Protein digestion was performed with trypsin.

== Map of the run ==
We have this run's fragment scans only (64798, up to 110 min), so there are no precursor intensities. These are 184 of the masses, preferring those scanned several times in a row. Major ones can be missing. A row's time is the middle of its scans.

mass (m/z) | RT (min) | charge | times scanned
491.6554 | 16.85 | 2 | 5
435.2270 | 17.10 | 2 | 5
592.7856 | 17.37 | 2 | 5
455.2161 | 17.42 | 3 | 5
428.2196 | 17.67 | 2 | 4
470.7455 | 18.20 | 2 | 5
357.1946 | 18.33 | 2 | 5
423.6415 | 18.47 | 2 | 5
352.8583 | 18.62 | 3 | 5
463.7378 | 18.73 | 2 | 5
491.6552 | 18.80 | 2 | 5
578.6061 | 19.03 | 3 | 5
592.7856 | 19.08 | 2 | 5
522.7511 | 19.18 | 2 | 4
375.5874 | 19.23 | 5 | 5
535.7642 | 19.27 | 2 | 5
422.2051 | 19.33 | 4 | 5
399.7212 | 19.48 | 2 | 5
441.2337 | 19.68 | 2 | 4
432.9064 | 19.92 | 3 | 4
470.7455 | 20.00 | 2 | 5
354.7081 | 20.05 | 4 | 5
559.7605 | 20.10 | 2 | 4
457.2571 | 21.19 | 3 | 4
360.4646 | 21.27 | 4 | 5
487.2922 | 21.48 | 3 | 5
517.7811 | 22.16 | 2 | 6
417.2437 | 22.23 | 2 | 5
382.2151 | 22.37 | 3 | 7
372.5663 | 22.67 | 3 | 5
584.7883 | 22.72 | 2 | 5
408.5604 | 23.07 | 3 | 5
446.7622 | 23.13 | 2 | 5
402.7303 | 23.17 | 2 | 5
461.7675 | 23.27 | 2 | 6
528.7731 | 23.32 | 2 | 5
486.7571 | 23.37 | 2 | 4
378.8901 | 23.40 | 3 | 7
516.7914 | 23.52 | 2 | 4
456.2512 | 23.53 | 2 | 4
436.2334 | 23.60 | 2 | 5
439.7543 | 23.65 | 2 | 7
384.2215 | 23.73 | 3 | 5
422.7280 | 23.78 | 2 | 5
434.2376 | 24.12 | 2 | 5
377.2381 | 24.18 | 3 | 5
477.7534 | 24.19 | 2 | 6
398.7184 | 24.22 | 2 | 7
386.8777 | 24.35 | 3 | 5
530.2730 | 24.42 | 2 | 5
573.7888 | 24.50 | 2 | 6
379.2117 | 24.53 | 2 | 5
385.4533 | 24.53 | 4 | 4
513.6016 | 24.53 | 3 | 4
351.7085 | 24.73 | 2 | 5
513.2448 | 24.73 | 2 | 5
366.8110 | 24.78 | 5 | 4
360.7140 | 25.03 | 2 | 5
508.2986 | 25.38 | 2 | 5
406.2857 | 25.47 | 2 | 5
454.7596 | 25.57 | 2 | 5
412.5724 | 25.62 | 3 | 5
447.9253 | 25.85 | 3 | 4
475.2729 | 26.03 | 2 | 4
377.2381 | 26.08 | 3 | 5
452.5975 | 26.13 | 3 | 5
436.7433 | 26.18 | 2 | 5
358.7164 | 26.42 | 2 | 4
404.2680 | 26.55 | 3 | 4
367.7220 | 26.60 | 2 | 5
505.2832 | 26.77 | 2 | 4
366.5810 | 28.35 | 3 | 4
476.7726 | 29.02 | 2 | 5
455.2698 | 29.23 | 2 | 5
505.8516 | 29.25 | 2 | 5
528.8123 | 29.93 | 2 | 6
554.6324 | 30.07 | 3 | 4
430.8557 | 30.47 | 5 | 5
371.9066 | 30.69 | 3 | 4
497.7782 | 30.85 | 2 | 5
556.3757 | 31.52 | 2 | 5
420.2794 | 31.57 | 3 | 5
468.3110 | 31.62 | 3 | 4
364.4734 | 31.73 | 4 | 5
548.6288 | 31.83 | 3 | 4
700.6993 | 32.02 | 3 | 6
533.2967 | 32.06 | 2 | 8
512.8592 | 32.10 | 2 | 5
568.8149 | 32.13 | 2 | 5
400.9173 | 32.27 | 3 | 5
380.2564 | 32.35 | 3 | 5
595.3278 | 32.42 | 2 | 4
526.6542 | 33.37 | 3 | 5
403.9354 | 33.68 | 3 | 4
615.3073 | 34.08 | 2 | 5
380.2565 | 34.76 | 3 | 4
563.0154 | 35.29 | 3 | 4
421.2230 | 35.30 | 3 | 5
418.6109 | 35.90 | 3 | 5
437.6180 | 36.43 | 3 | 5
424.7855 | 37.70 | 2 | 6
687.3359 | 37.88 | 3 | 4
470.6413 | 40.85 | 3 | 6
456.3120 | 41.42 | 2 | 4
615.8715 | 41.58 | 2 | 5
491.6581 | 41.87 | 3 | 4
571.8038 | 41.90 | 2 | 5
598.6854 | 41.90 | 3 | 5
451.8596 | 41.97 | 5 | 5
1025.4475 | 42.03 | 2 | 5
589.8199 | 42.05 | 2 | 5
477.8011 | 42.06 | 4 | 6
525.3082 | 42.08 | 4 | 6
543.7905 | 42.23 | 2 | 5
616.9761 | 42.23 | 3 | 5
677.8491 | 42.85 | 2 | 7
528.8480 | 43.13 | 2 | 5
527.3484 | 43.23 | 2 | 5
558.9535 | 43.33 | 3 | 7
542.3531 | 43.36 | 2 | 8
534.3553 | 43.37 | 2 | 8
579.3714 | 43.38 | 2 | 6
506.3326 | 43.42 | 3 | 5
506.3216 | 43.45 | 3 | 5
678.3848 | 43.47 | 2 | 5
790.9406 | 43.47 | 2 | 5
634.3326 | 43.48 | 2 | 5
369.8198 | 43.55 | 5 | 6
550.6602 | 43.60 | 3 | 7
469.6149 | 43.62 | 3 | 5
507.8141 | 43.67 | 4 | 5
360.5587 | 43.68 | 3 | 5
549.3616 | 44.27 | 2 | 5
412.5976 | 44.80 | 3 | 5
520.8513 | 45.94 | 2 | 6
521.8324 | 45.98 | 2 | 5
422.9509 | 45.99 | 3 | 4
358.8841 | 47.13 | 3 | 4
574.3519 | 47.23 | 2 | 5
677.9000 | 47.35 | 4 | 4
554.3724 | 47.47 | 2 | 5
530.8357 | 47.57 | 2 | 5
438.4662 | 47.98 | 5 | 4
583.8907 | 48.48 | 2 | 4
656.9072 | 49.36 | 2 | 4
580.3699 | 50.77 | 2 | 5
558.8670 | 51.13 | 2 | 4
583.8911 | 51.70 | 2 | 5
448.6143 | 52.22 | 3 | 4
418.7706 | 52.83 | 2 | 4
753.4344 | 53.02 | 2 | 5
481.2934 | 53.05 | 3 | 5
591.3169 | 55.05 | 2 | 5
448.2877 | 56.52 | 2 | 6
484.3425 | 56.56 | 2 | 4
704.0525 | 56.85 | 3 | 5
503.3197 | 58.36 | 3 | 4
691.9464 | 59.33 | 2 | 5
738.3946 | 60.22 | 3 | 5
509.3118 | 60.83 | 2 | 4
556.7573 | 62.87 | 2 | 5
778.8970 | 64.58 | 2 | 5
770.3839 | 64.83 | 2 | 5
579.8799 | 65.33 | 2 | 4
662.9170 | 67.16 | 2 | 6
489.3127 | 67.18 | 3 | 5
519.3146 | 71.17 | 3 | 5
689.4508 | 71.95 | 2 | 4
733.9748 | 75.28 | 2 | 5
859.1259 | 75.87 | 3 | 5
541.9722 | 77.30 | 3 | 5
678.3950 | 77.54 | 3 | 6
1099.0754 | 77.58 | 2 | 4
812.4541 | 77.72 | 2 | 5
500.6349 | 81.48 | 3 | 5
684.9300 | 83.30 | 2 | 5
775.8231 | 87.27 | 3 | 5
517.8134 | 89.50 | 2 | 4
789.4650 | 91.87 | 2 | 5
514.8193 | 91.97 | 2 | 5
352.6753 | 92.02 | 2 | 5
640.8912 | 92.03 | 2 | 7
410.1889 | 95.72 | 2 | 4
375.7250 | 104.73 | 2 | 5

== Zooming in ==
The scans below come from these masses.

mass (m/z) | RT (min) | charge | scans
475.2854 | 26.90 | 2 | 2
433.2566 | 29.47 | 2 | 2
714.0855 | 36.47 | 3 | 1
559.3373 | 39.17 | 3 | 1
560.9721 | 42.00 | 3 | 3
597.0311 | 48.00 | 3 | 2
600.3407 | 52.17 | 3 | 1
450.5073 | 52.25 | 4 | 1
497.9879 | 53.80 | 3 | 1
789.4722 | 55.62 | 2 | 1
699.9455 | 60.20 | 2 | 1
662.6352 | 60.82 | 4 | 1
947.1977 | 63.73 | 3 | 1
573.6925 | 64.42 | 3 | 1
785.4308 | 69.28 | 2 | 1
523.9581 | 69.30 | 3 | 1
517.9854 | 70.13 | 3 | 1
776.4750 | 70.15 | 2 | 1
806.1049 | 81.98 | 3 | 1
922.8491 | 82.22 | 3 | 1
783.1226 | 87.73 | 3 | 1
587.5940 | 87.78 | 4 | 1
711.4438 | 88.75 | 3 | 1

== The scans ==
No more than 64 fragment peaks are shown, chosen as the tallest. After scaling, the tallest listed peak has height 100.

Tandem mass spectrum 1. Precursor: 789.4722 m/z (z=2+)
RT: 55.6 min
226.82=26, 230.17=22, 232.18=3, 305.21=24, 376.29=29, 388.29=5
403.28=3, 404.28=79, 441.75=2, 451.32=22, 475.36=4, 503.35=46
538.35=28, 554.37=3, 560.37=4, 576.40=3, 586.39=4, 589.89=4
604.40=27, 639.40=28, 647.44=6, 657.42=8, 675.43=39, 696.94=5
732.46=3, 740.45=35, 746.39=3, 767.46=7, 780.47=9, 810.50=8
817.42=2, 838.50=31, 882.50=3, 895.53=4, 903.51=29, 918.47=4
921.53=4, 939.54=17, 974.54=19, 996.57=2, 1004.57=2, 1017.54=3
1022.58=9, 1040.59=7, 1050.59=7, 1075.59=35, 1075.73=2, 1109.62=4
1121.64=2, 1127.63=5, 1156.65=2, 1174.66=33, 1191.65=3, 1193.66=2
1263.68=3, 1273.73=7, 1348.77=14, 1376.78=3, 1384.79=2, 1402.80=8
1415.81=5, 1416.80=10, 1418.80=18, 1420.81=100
Marked peaks:
mz,ion
451.32,y1 +K(+304.21)
538.35,y2 +S
639.40,y3 +T
740.45,y4 +T
903.51,y5 +Y
974.54,y6 +A
1075.59,y7 +T
1174.66,y8 +V
404.28,b1 +(+304.21)-V
503.35,b2 +V
604.40,b3 +T
675.43,b4 +A
838.50,b5 +Y
939.54,b6 +T
1040.59,b7 +T
1127.63,b8 +S
1156.65,y8-18
586.39,b3-18
657.42,b4-18
921.53,b6-18
1022.58,b7-18
1109.62,b8-18
376.29,a1
475.36,a2
576.40,a3
647.44,a4
810.50,a5
780.47,p-18^2
305.21,whole tag
Sequence: (+304.21)-VVTAYTTSK(+304.21) (confidence 99%)

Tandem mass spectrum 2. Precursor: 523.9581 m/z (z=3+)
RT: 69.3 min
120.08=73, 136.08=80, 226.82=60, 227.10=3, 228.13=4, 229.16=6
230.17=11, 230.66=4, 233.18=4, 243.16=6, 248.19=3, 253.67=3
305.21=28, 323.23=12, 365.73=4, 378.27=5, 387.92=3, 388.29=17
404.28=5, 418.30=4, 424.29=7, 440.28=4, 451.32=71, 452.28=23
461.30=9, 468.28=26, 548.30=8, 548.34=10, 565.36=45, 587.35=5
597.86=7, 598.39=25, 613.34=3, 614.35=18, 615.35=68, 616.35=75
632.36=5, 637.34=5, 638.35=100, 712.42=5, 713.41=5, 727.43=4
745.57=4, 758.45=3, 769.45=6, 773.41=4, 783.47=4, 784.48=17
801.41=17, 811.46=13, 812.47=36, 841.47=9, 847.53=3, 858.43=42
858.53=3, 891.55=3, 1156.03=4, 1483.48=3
Marked peaks:
mz,ion
451.32,y1 +K(+304.21)
565.36,y2 +N
769.45,y4 +GF
452.28,b1 +(+304.21)-F
638.35,b3 +AD
801.41,b4 +Y
858.43,b5 +G
548.34,y2-17
424.29,a1
773.41,a4
120.08,immonium F
136.08,immonium Y
305.21,whole tag
Sequence: (+304.21)-FADYGFNK(+304.21) (confidence 98%)

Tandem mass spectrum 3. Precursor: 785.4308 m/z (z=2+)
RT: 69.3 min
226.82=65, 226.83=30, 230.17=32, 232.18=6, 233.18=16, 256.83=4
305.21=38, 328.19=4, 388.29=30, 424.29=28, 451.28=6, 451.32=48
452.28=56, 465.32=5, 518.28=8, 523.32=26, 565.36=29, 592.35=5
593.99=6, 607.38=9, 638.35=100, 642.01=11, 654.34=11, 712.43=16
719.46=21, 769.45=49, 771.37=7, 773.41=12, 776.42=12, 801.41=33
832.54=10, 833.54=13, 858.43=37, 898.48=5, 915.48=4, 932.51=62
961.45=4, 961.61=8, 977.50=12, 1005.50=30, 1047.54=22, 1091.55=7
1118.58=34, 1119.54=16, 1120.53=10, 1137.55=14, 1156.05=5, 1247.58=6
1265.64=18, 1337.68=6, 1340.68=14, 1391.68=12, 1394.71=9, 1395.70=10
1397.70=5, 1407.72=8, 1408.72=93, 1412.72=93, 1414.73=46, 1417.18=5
The same neutral mass as scan 2, in a different charge state and at about the same time. Recurring here: that scan's b1, b3, b4, b5, y1, y2 and y4.
Marked peaks:
mz,ion
451.32,y1 +K(+304.21)
565.36,y2 +N
712.43,y3 +F
769.45,y4 +G
932.51,y5 +Y
1047.54,y6 +D
1118.58,y7 +A
452.28,b1 +(+304.21)-F
523.32,b2 +A
638.35,b3 +D
801.41,b4 +Y
858.43,b5 +G
1005.50,b6 +F
1119.54,b7 +N
915.48,y5-17
424.29,a1
773.41,a4
977.50,a6
1091.55,a7
305.21,whole tag
Sequence: (+304.21)-FADYGFNK(+304.21) (confidence 99%)

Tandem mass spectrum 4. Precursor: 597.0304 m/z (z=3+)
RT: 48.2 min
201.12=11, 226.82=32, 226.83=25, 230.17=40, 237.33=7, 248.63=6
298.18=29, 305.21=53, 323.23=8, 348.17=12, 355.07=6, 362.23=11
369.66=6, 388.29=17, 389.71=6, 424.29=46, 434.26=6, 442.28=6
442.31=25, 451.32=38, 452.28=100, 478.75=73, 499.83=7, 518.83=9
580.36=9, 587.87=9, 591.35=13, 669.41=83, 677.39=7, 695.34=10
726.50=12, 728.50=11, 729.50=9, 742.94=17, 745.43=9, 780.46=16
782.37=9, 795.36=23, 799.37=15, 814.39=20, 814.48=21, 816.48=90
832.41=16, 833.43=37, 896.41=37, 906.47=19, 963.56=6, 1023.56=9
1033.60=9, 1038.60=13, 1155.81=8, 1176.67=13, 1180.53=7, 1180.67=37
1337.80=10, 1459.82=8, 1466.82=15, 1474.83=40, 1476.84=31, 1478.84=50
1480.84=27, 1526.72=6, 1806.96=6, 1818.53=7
Marked peaks:
mz,ion
451.32,y1 +K(+304.21)
442.31,y2^2 +K(+304.21)
499.83,y3^2 +D
1337.80,y6 +PQN
669.41,y6^2
452.28,b1 +(+304.21)-F
677.39,b3 +PQ
906.47,b5 +ND
424.29,a1
305.21,whole tag
Sequence: (+304.21)-FPQNDK(+304.21)K(+304.21) (confidence 98%)

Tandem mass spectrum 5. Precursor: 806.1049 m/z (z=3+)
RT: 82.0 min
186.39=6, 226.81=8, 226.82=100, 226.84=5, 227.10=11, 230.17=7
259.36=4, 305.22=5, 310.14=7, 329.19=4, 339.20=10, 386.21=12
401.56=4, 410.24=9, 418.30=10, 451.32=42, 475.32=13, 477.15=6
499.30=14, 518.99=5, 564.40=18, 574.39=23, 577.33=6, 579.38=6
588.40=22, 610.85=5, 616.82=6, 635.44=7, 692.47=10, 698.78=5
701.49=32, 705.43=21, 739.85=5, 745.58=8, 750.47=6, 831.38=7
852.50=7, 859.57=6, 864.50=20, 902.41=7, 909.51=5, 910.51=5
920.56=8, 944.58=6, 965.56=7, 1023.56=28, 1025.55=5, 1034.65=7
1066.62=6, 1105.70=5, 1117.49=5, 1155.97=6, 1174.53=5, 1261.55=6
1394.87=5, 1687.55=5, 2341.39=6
Marked peaks:
mz,ion
451.32,y1 +K(+304.21)
564.40,y2 +L
635.44,y3 +A
750.47,y4 +N(+0.98)
864.50,y6 +GG
965.56,y7 +T
1066.62,y8 +T
418.30,b1 +(+304.21)-I
475.32,b2 +G
574.39,b3 +V
705.43,b4 +M
852.50,b5 +F
909.51,b6 +G
1023.56,b7 +N
305.22,whole tag
910.51,b6 iso1
Sequence: (+304.21)-IGVMFGNPETTTGGN(+0.98)ALK(+304.21) (confidence 98%)

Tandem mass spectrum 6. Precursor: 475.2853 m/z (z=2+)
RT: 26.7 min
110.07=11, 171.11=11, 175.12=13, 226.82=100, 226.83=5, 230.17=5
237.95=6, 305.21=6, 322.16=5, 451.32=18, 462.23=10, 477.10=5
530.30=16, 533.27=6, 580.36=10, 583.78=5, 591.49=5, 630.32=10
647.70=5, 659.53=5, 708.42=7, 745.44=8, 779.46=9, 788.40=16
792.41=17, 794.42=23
Marked peaks: no assignments
Sequence: unknown

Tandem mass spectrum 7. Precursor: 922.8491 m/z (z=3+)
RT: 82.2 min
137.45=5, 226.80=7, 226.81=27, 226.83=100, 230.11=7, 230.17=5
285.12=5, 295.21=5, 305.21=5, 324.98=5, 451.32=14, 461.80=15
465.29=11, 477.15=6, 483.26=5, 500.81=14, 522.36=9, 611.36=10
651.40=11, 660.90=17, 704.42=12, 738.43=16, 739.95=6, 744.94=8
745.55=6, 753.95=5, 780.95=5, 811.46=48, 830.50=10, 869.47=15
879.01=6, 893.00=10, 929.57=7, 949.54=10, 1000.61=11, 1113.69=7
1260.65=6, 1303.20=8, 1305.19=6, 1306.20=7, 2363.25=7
Marked peaks:
mz,ion
451.32,y1 +K(+304.21)
522.36,y2 +A
651.40,y3 +E
738.43,y4 +S
869.47,y5 +M
1260.65,y8 +DYL
461.80,b3^2 +(+304.21)-NAK(+304.21)
611.36,b6^2 +PAM
660.90,b7^2 +V
704.42,b8^2 +S
753.95,b9^2 +V
811.46,b10^2 +D
893.00,b11^2 +Y
949.54,b12^2 +L
744.94,b9-18^2
305.21,whole tag
Sequence: (+304.21)-NAK(+304.21)PAMVSVDYLMSEAK(+304.21) (confidence 99%)

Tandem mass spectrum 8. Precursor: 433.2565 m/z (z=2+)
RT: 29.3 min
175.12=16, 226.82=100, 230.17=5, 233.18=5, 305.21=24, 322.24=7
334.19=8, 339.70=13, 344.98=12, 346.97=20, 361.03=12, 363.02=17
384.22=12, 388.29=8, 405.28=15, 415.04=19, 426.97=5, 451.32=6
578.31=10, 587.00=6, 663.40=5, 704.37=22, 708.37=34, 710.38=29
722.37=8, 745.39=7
Marked peaks: no assignments
Sequence: unknown

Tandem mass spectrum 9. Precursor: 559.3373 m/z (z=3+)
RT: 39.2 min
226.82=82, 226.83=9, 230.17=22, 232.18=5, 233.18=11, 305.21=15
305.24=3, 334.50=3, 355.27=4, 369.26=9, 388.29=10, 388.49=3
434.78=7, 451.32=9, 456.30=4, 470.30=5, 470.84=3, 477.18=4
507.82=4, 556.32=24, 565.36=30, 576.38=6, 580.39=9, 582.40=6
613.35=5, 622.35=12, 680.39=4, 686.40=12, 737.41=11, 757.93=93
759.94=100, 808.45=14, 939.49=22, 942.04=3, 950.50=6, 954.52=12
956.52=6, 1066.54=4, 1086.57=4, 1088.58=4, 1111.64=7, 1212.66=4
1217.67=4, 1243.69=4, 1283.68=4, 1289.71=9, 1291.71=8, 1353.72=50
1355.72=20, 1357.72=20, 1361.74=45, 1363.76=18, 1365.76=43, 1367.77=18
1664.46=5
Marked peaks:
mz,ion
451.32,y1 +K(+304.21)
565.36,y2 +N
680.39,y3 +D
737.41,y4 +G
808.45,y5 +A
939.49,y6 +M
369.26,b1^2 +(+304.21)-K(+304.21)
434.78,b2^2 +M
470.30,b3^2 +A
1111.64,b5 +GD
556.32,b5^2
613.35,b6^2 +N
305.21,whole tag
Sequence: (+304.21)-K(+304.21)MAGDNK(+304.21) (confidence 99%)

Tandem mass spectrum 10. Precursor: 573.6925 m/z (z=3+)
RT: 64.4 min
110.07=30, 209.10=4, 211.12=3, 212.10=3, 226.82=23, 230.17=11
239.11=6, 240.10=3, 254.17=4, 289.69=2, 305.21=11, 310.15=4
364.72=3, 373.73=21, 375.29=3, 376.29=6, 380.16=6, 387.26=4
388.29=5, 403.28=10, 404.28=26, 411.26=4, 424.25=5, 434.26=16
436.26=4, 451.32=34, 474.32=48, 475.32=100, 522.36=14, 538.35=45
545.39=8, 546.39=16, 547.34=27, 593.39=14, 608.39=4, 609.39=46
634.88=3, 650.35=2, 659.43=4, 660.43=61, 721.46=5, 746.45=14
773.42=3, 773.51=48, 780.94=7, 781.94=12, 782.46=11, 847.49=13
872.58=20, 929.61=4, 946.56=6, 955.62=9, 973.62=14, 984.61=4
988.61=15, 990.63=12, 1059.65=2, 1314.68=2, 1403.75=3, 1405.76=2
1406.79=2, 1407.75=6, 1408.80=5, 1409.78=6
Marked peaks:
mz,ion
451.32,y1 +K(+304.21)
538.35,y2 +S
609.39,y3 +A
746.45,y4 +H
373.73,y4^2
847.49,y5 +T
424.25,y5^2
946.56,y6 +V
1059.65,y7 +L
434.26,b1 +(+304.21)-E
547.34,b2 +I
660.43,b3 +L
773.51,b4 +L
872.58,b5 +V
973.62,b6 +T
634.88,b9^2 +HAS
364.72,y4-18^2
955.62,b6-18
209.10,int(HA)
211.12,int(TH-28)
239.11,int(TH)
310.15,int(THA)
110.07,immonium H
305.21,whole tag
Sequence: (+304.21)-EILLVTHASK(+304.21) (confidence 99%)

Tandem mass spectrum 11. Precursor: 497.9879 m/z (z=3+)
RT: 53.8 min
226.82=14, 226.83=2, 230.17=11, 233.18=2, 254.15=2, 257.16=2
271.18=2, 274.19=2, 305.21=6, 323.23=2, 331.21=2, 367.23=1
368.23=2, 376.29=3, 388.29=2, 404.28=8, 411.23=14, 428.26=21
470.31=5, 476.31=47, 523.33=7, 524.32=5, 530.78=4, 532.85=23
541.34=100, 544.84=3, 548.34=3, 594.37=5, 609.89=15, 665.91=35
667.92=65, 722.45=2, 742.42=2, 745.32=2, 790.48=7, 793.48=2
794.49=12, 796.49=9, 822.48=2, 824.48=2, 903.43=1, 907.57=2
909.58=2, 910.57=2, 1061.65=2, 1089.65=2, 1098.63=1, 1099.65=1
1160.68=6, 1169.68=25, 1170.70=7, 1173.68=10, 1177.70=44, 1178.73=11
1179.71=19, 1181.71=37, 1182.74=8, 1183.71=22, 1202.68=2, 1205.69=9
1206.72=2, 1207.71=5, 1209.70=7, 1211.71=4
Marked peaks:
mz,ion
274.19,y2 +VR
331.21,y3 +G
428.26,y4 +P
541.34,y5 +L
271.18,y5^2
544.84,y7^2 +K(+304.21)D
404.28,b1 +(+304.21)-V
476.31,b3^2 +K(+304.21)D
532.85,b4^2 +L
609.89,b6^2 +PG
257.16,y2-17
411.23,y4-17
524.32,y5-17
376.29,a1
254.15,int(PGV)
367.23,int(LPGV)
305.21,whole tag
Sequence: (+304.21)-VK(+304.21)DLPGVR (confidence 99%)

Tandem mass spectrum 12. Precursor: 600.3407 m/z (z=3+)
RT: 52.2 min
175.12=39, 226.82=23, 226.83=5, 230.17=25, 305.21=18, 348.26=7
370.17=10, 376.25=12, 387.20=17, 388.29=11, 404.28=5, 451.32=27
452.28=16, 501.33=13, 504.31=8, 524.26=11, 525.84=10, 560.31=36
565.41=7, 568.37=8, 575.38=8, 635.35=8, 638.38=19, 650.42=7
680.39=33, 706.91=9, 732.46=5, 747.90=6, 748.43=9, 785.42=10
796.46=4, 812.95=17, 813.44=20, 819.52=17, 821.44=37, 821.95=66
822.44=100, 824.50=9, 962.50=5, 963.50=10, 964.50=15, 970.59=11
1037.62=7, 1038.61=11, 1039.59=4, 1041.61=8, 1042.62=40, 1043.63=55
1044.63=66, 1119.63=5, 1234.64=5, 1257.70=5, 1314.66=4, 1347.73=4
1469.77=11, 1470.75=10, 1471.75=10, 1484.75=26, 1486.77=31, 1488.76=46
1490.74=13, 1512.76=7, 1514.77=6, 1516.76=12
Marked peaks:
mz,ion
175.12,y1 +R
387.20,y3 +PD
524.26,y4 +H
1119.63,y6 +YK(+304.21)
560.31,y6^2
1234.64,y7 +D
1347.73,y8 +I
452.28,b1 +(+304.21)-F
680.39,b3 +ID
638.38,b5^2 +YK(+304.21)
706.91,b6^2 +H
812.95,b8^2 +PD
370.17,y3-17
305.21,whole tag
Sequence: (+304.21)-FIDYK(+304.21)HPDR (confidence 99%)

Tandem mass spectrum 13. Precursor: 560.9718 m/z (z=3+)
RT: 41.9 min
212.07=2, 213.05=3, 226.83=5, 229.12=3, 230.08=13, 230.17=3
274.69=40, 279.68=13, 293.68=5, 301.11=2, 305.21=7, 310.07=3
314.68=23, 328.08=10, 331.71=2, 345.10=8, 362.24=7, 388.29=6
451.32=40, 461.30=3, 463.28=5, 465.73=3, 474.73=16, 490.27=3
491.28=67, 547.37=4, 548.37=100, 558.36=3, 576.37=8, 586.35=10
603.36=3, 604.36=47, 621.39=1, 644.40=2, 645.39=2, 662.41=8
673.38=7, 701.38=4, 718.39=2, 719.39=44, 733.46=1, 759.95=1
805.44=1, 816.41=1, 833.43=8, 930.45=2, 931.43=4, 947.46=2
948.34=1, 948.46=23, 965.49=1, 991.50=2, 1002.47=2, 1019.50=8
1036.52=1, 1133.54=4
Marked peaks:
mz,ion
451.32,y1 +K(+304.21)
548.37,y2 +P
274.69,y2^2
662.41,y3 +N
331.71,y3^2
733.46,y4 +A
362.24,b1 +(+304.21)-G
491.28,b2 +E
604.36,b3 +I
719.39,b4 +D
833.43,b5 +N
948.46,b6 +D
1019.50,b7 +A
1133.54,b8 +N
644.40,y3-18
645.39,y3-17
586.35,b3-18
701.38,b4-18
816.41,b5-17
930.45,b6-18
931.43,b6-17
1002.47,b7-17
463.28,a2
576.37,a3
805.44,a5
991.50,a7
229.12,int(ID)
230.08,int(DN)
301.11,int(NDA)
345.10,int(DND)
305.21,whole tag
Sequence: (+304.21)-GEIDNDANPK(+304.21) (confidence 99%)

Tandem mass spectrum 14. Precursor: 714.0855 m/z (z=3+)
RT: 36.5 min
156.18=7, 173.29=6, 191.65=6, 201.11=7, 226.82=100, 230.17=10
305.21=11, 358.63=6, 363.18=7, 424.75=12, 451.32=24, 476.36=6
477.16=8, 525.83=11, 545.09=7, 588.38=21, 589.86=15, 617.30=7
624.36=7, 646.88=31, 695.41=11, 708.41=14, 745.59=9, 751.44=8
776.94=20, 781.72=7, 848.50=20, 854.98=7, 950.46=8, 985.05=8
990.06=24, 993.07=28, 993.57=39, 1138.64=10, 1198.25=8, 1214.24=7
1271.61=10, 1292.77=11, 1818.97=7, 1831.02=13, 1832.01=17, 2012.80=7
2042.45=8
Marked peaks:
mz,ion
451.32,y1 +K(+304.21)
588.38,y2 +H
751.44,y3 +Y
848.50,y4 +P
424.75,y4^2
525.83,b4^2
589.86,b5^2 +Q
1292.77,b6 +N
646.88,b6^2
695.41,b7^2 +P
776.94,b8^2 +Y
708.41,p-17^3
305.21,whole tag
Sequence: (+304.21)-QK(+304.21)NAQNPYHK(+304.21) (confidence 99%)

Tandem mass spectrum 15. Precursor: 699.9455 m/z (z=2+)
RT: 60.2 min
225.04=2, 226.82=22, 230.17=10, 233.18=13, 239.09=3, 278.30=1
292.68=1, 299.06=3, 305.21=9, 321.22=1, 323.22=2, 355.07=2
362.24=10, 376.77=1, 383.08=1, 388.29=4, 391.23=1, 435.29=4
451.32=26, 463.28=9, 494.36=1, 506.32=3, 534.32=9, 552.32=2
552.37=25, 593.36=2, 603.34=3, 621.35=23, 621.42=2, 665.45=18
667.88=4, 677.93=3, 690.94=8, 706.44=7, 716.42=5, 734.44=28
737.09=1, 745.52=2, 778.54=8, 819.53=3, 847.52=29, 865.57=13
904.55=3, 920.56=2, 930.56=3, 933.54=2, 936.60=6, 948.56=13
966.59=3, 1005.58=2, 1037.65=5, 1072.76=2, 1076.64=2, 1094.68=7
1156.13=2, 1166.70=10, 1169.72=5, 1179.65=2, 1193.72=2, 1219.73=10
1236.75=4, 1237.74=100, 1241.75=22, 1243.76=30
Marked peaks:
mz,ion
451.32,y1 +K(+304.21)
552.37,y2 +T
665.45,y3 +L
778.54,y4 +L
865.57,y5 +S
936.60,y6 +A
1037.65,y7 +T
362.24,b1 +(+304.21)-G
463.28,b2 +T
534.32,b3 +A
621.35,b4 +S
734.44,b5 +L
847.52,b6 +L
948.56,b7 +T
603.34,b4-18
716.42,b5-18
930.56,b7-18
435.29,a2
506.32,a3
593.36,a4
706.44,a5
819.53,a6
690.94,p-18^2
305.21,whole tag
Sequence: (+304.21)-GTASLLTK(+304.21) (confidence 99%)

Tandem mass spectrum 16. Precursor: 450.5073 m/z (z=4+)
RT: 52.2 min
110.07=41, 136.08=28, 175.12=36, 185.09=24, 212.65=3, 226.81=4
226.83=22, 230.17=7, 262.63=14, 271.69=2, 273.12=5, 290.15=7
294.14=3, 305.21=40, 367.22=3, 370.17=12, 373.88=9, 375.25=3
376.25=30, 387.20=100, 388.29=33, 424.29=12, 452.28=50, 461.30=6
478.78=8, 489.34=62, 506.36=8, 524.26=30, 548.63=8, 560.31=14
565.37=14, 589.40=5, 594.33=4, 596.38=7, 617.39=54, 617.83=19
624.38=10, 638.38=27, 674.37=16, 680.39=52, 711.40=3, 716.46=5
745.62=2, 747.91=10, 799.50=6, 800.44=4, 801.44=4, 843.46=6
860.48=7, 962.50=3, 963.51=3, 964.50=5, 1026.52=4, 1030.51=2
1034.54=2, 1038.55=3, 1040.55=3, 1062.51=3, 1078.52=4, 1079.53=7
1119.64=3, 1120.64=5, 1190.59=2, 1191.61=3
Same neutral mass as scan 12, at another charge and at about the same time. Recurring here: scan 12's b1, b3, b5^2, y1, y3, y4 and y6^2.
Marked peaks:
mz,ion
175.12,y1 +R
290.15,y2 +D
387.20,y3 +P
524.26,y4 +H
262.63,y4^2
478.78,y5^2 +K(+304.21)
560.31,y6^2 +Y
373.88,y6^3
617.83,y7^2 +D
674.37,y8^2 +I
452.28,b1 +(+304.21)-F
565.37,b2 +I
680.39,b3 +D
843.46,b4 +Y
638.38,b5^2 +K(+304.21)
273.12,y2-17
370.17,y3-17
424.29,a1
711.40,int(DYK(+304.21))
110.07,immonium H
136.08,immonium Y
305.21,whole tag
Sequence: (+304.21)-FIDYK(+304.21)HPDR (confidence 99%)

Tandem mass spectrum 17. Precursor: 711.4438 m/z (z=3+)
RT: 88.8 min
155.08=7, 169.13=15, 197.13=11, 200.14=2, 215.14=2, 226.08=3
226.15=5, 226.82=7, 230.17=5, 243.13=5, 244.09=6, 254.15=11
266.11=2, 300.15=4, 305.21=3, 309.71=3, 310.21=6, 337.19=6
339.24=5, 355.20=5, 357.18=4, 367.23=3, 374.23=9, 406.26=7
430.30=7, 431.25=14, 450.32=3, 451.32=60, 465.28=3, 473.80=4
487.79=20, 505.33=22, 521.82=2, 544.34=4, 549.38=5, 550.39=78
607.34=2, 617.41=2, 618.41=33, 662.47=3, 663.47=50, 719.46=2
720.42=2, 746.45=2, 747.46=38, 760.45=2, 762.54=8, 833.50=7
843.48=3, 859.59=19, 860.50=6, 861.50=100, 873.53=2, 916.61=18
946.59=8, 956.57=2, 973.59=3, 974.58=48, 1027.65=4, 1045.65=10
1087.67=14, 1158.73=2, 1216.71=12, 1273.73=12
Marked peaks:
mz,ion
451.32,y1 +K(+304.21)
550.39,y2 +V
663.47,y3 +I
762.54,y4 +V
859.59,y5 +P
430.30,y5^2
916.61,y6 +G
1045.65,y7 +E
1158.73,y8 +I
406.26,b1 +(+304.21)-T
505.33,b2 +V
618.41,b3 +L
747.46,b4 +E
861.50,b5 +N
974.58,b6 +I
1087.67,b7 +I
1216.71,b8 +E
1273.73,b9 +G
1027.65,y7-18
843.48,b5-18
956.57,b6-18
719.46,a4
833.50,a5
946.59,a6
155.08,int(GP)
169.13,int(PV-28)
197.13,int(PV)
215.14,int(LE-28)
226.08,int(EN-18)
243.13,int(LE)
244.09,int(EN)
254.15,int(GPV)
300.15,int(IEG)
310.21,int(PVI)
357.18,int(LEN)
367.23,int(GPVI)
305.21,whole tag
Sequence: (+304.21)-TVLENIIEGPVIVK(+304.21) (confidence 99%)

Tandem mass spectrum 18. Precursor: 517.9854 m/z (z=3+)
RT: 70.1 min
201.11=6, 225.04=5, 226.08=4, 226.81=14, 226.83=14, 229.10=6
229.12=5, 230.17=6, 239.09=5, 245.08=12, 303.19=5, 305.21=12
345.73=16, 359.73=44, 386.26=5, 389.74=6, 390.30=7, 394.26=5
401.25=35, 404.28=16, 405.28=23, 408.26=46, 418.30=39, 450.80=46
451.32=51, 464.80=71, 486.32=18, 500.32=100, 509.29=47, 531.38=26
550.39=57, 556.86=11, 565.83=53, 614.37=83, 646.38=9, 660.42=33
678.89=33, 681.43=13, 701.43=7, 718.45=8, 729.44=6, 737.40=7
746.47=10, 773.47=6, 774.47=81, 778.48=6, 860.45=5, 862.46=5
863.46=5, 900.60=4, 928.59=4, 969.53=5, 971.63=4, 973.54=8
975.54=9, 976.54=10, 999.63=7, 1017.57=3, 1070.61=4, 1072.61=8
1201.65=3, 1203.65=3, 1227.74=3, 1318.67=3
Marked peaks:
mz,ion
451.32,y1 +K(+304.21)
550.39,y2 +V
681.43,y3 +M
778.48,y4 +P
389.74,y4^2
418.30,b1 +(+304.21)-I
531.38,b2 +I
660.42,b3 +E
774.47,b4 +N
390.30,a1
746.47,a4
305.21,whole tag
Sequence: (+304.21)-IIENPMVK(+304.21) (confidence 99%)
Likely co-fragmented peptide: (+304.21)-RGSLPIALDEVITDGHK(+304.21)R (5+), giving b4 718.45, b6 928.59, b7 999.63, y6 1017.57, b9 1227.74

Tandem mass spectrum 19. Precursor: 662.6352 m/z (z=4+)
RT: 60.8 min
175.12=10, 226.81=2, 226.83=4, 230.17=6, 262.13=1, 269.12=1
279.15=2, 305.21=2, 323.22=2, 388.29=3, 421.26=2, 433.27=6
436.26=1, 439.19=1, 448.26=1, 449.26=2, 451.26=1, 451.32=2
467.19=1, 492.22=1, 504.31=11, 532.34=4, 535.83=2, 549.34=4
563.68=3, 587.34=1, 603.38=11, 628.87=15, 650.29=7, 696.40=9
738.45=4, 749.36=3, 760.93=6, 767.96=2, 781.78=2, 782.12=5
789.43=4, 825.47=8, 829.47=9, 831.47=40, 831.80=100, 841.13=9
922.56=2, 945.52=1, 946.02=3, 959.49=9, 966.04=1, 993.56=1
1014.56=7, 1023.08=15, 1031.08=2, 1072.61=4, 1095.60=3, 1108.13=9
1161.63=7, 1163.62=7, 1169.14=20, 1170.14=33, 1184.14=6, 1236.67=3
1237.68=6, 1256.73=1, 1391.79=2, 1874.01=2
Marked peaks:
mz,ion
175.12,y1 +R
492.22,y4 +GME
650.29,y6 +GT
749.36,y7 +V
959.49,y9 +PL
1391.79,y10 +K(+304.21)
696.40,y10^2
789.43,y12^2 +AD
1023.08,y16^2
1072.61,y17^2 +V
1108.13,y18^2 +A
433.27,b1 +(+304.21)-Q
504.31,b2 +A
603.38,b3 +V
535.83,b7^2
1256.73,b9 +AD
628.87,b9^2
563.68,b10^3 +K(+304.21)
738.45,b16^3
782.12,b17^3 +M
966.04,y15-17^2
1014.56,y16-17^2
305.21,whole tag
Sequence: (+304.21)-QAVPTLRADK(+304.21)PLVGTGMER (confidence 99%)

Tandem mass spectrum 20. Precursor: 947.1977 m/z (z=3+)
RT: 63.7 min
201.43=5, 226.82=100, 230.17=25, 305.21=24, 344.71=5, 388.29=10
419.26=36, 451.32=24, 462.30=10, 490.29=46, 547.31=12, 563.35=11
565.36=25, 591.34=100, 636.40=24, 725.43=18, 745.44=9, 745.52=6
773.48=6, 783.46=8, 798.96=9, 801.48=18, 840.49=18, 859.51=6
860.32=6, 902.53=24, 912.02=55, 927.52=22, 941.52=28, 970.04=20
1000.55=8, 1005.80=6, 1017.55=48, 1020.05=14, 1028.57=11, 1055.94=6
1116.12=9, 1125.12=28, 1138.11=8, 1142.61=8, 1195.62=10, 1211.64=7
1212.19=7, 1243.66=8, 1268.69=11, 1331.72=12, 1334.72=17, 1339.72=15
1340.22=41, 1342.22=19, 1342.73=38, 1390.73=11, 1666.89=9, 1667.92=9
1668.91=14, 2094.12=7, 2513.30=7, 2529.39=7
Marked peaks:
mz,ion
451.32,y1 +K(+304.21)
565.36,y2 +N
636.40,y3 +A
783.46,y4 +F
840.49,y5 +G
927.52,y6 +S
1028.57,y7 +T
1142.61,y8 +N
1243.66,y9 +T
1390.73,y10 +F
912.02,y11^2 +K(+304.21)
1020.05,y13^2 +TN(+0.98)
1125.12,y15^2 +PI
419.26,b1 +(+304.21)-N
490.29,b2 +A
591.34,b3 +T
801.48,b5 +PI
902.53,b6 +T
1017.55,b7 +N(+0.98)
725.43,b8^2 +K(+304.21)
798.96,b9^2 +F
1000.55,b13^2
1138.11,b16^2 +GFA
1116.12,y15-18^2
462.30,a2
563.35,a3
773.48,a5
941.52,p-17^3
305.21,whole tag
Sequence: (+304.21)-NATPITN(+0.98)K(+304.21)FTNTSGFANK(+304.21) (confidence 99%)

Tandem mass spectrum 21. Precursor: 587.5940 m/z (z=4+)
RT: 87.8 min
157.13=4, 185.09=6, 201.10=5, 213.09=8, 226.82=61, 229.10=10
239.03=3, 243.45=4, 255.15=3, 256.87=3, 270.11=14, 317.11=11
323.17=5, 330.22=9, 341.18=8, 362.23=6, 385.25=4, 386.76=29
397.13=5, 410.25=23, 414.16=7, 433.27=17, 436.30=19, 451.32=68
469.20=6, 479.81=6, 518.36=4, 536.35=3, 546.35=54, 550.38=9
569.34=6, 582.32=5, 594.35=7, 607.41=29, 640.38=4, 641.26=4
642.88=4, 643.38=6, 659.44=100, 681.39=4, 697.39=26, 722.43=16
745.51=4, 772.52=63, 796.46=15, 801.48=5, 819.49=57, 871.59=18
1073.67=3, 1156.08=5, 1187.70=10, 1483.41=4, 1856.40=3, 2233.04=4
Marked peaks:
mz,ion
451.32,y1 +K(+304.21)
550.38,y2 +V
607.41,y3 +G
722.43,y4 +D
819.49,y5 +P
410.25,y5^2
362.23,b1 +(+304.21)-G
433.27,b2 +A
546.35,b3 +L
659.44,b4 +L
772.52,b5 +L
871.59,b6 +V
1187.70,b9 +SDN
518.36,a3
185.09,int(PD-28)
201.10,int(PM-28)
213.09,int(PD)
229.10,int(PM)
270.11,int(PDG)
317.11,int(SDN)
414.16,int(SDNP)
Sequence: (+304.21)-GALLLVSDNPMIPDGVK(+304.21) (confidence 99%)

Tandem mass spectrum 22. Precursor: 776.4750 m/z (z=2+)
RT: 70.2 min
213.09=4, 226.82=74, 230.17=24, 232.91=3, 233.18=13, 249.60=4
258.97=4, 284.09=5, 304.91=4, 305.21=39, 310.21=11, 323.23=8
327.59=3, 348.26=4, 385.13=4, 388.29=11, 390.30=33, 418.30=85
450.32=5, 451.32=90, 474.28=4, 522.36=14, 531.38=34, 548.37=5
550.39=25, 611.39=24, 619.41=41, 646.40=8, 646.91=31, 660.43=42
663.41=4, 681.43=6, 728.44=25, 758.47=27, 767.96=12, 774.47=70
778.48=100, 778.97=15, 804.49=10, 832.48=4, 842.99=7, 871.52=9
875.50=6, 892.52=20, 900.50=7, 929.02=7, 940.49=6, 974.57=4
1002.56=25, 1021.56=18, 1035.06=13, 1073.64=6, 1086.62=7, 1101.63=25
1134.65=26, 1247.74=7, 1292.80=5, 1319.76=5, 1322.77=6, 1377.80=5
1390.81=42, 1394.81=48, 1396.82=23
Same neutral mass as scan 18, in a different charge state and at about the same time. Recurring here: that scan's b1, b2, b3, b4, y1, y2, y3 and y4.
Marked peaks:
mz,ion
451.32,y1 +K(+304.21)
550.39,y2 +V
681.43,y3 +M
778.48,y4 +P
892.52,y5 +N
1021.56,y6 +E
1134.65,y7 +I
418.30,b1 +(+304.21)-I
531.38,b2 +I
660.43,b3 +E
774.47,b4 +N
871.52,b5 +P
1002.56,b6 +M
1101.63,b7 +V
875.50,y5-17
390.30,a1
974.57,a6
1073.64,a7
767.96,p-17^2
305.21,whole tag
Sequence: (+304.21)-IIENPMVK(+304.21) (confidence 99%)

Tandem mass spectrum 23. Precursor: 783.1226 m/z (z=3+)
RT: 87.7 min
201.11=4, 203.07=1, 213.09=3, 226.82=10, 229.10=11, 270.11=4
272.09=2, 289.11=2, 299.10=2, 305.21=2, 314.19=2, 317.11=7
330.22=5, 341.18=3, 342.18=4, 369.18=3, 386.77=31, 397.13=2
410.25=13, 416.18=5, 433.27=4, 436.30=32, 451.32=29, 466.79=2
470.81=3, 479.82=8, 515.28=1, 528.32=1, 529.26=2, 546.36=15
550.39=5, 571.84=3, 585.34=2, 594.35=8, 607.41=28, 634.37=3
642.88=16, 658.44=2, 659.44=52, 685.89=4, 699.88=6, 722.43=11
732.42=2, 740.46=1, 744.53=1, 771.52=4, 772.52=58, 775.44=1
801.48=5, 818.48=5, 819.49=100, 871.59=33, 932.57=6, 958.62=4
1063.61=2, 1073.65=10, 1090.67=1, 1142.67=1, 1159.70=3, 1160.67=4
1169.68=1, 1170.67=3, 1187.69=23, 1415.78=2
Same neutral mass as scan 21, in a different charge state and at about the same time. Shared peaks include scan 21's b6, b9, y1, y2, y3, y4, y5 and y5^2.
Marked peaks:
mz,ion
451.32,y1 +K(+304.21)
550.39,y2 +V
607.41,y3 +G
722.43,y4 +D
819.49,y5 +P
410.25,y5^2
932.57,y6 +I
466.79,y6^2
1063.61,y7 +M
1160.67,y8 +P
433.27,b2 +(+304.21)-GA
546.36,b3 +L
659.44,b4 +L
772.52,b5 +L
871.59,b6 +V
958.62,b7 +S
1073.65,b8 +D
1187.69,b9 +N
1415.78,b11 +PM
801.48,y5-18
1169.68,b9-18
1170.67,b9-17
744.53,a5
1159.70,a9
201.11,int(PM-28)
203.07,int(SD)
213.09,int(PD)
229.10,int(PM)
270.11,int(PDG)
299.10,int(SDN-18)
317.11,int(SDN)
342.18,int(PMI)
369.18,int(PDGV)
416.18,int(VSDN)
305.21,whole tag
Sequence: (+304.21)-GALLLVSDNPMIPDGVK(+304.21) (confidence 99%)

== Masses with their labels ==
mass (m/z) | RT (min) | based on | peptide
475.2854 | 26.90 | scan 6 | unassigned
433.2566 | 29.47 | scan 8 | unassigned
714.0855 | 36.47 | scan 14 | (+304.21)-QK(+304.21)NAQNPYHK(+304.21)
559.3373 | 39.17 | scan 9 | (+304.21)-K(+304.21)MAGDNK(+304.21)
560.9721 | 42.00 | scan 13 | (+304.21)-GEIDNDANPK(+304.21)
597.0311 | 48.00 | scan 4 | (+304.21)-FPQNDK(+304.21)K(+304.21)
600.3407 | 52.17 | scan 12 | (+304.21)-FIDYK(+304.21)HPDR
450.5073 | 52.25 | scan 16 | (+304.21)-FIDYK(+304.21)HPDR
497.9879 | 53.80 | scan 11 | (+304.21)-VK(+304.21)DLPGVR
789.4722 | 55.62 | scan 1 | (+304.21)-VVTAYTTSK(+304.21)
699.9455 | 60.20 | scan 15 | (+304.21)-GTASLLTK(+304.21)
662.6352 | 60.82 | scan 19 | (+304.21)-QAVPTLRADK(+304.21)PLVGTGMER
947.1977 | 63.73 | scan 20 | (+304.21)-NATPITN(+0.98)K(+304.21)FTNTSGFANK(+304.21)
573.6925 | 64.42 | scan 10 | (+304.21)-EILLVTHASK(+304.21)
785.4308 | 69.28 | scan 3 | (+304.21)-FADYGFNK(+304.21)
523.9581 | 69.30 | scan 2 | (+304.21)-FADYGFNK(+304.21)
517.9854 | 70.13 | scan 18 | (+304.21)-IIENPMVK(+304.21)
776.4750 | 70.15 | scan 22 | (+304.21)-IIENPMVK(+304.21)
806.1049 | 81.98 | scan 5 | (+304.21)-IGVMFGNPETTTGGN(+0.98)ALK(+304.21)
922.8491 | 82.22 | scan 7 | (+304.21)-NAK(+304.21)PAMVSVDYLMSEAK(+304.21)
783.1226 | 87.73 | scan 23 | (+304.21)-GALLLVSDNPMIPDGVK(+304.21)
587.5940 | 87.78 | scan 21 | (+304.21)-GALLLVSDNPMIPDGVK(+304.21)
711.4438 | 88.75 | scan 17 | (+304.21)-TVLENIIEGPVIVK(+304.21)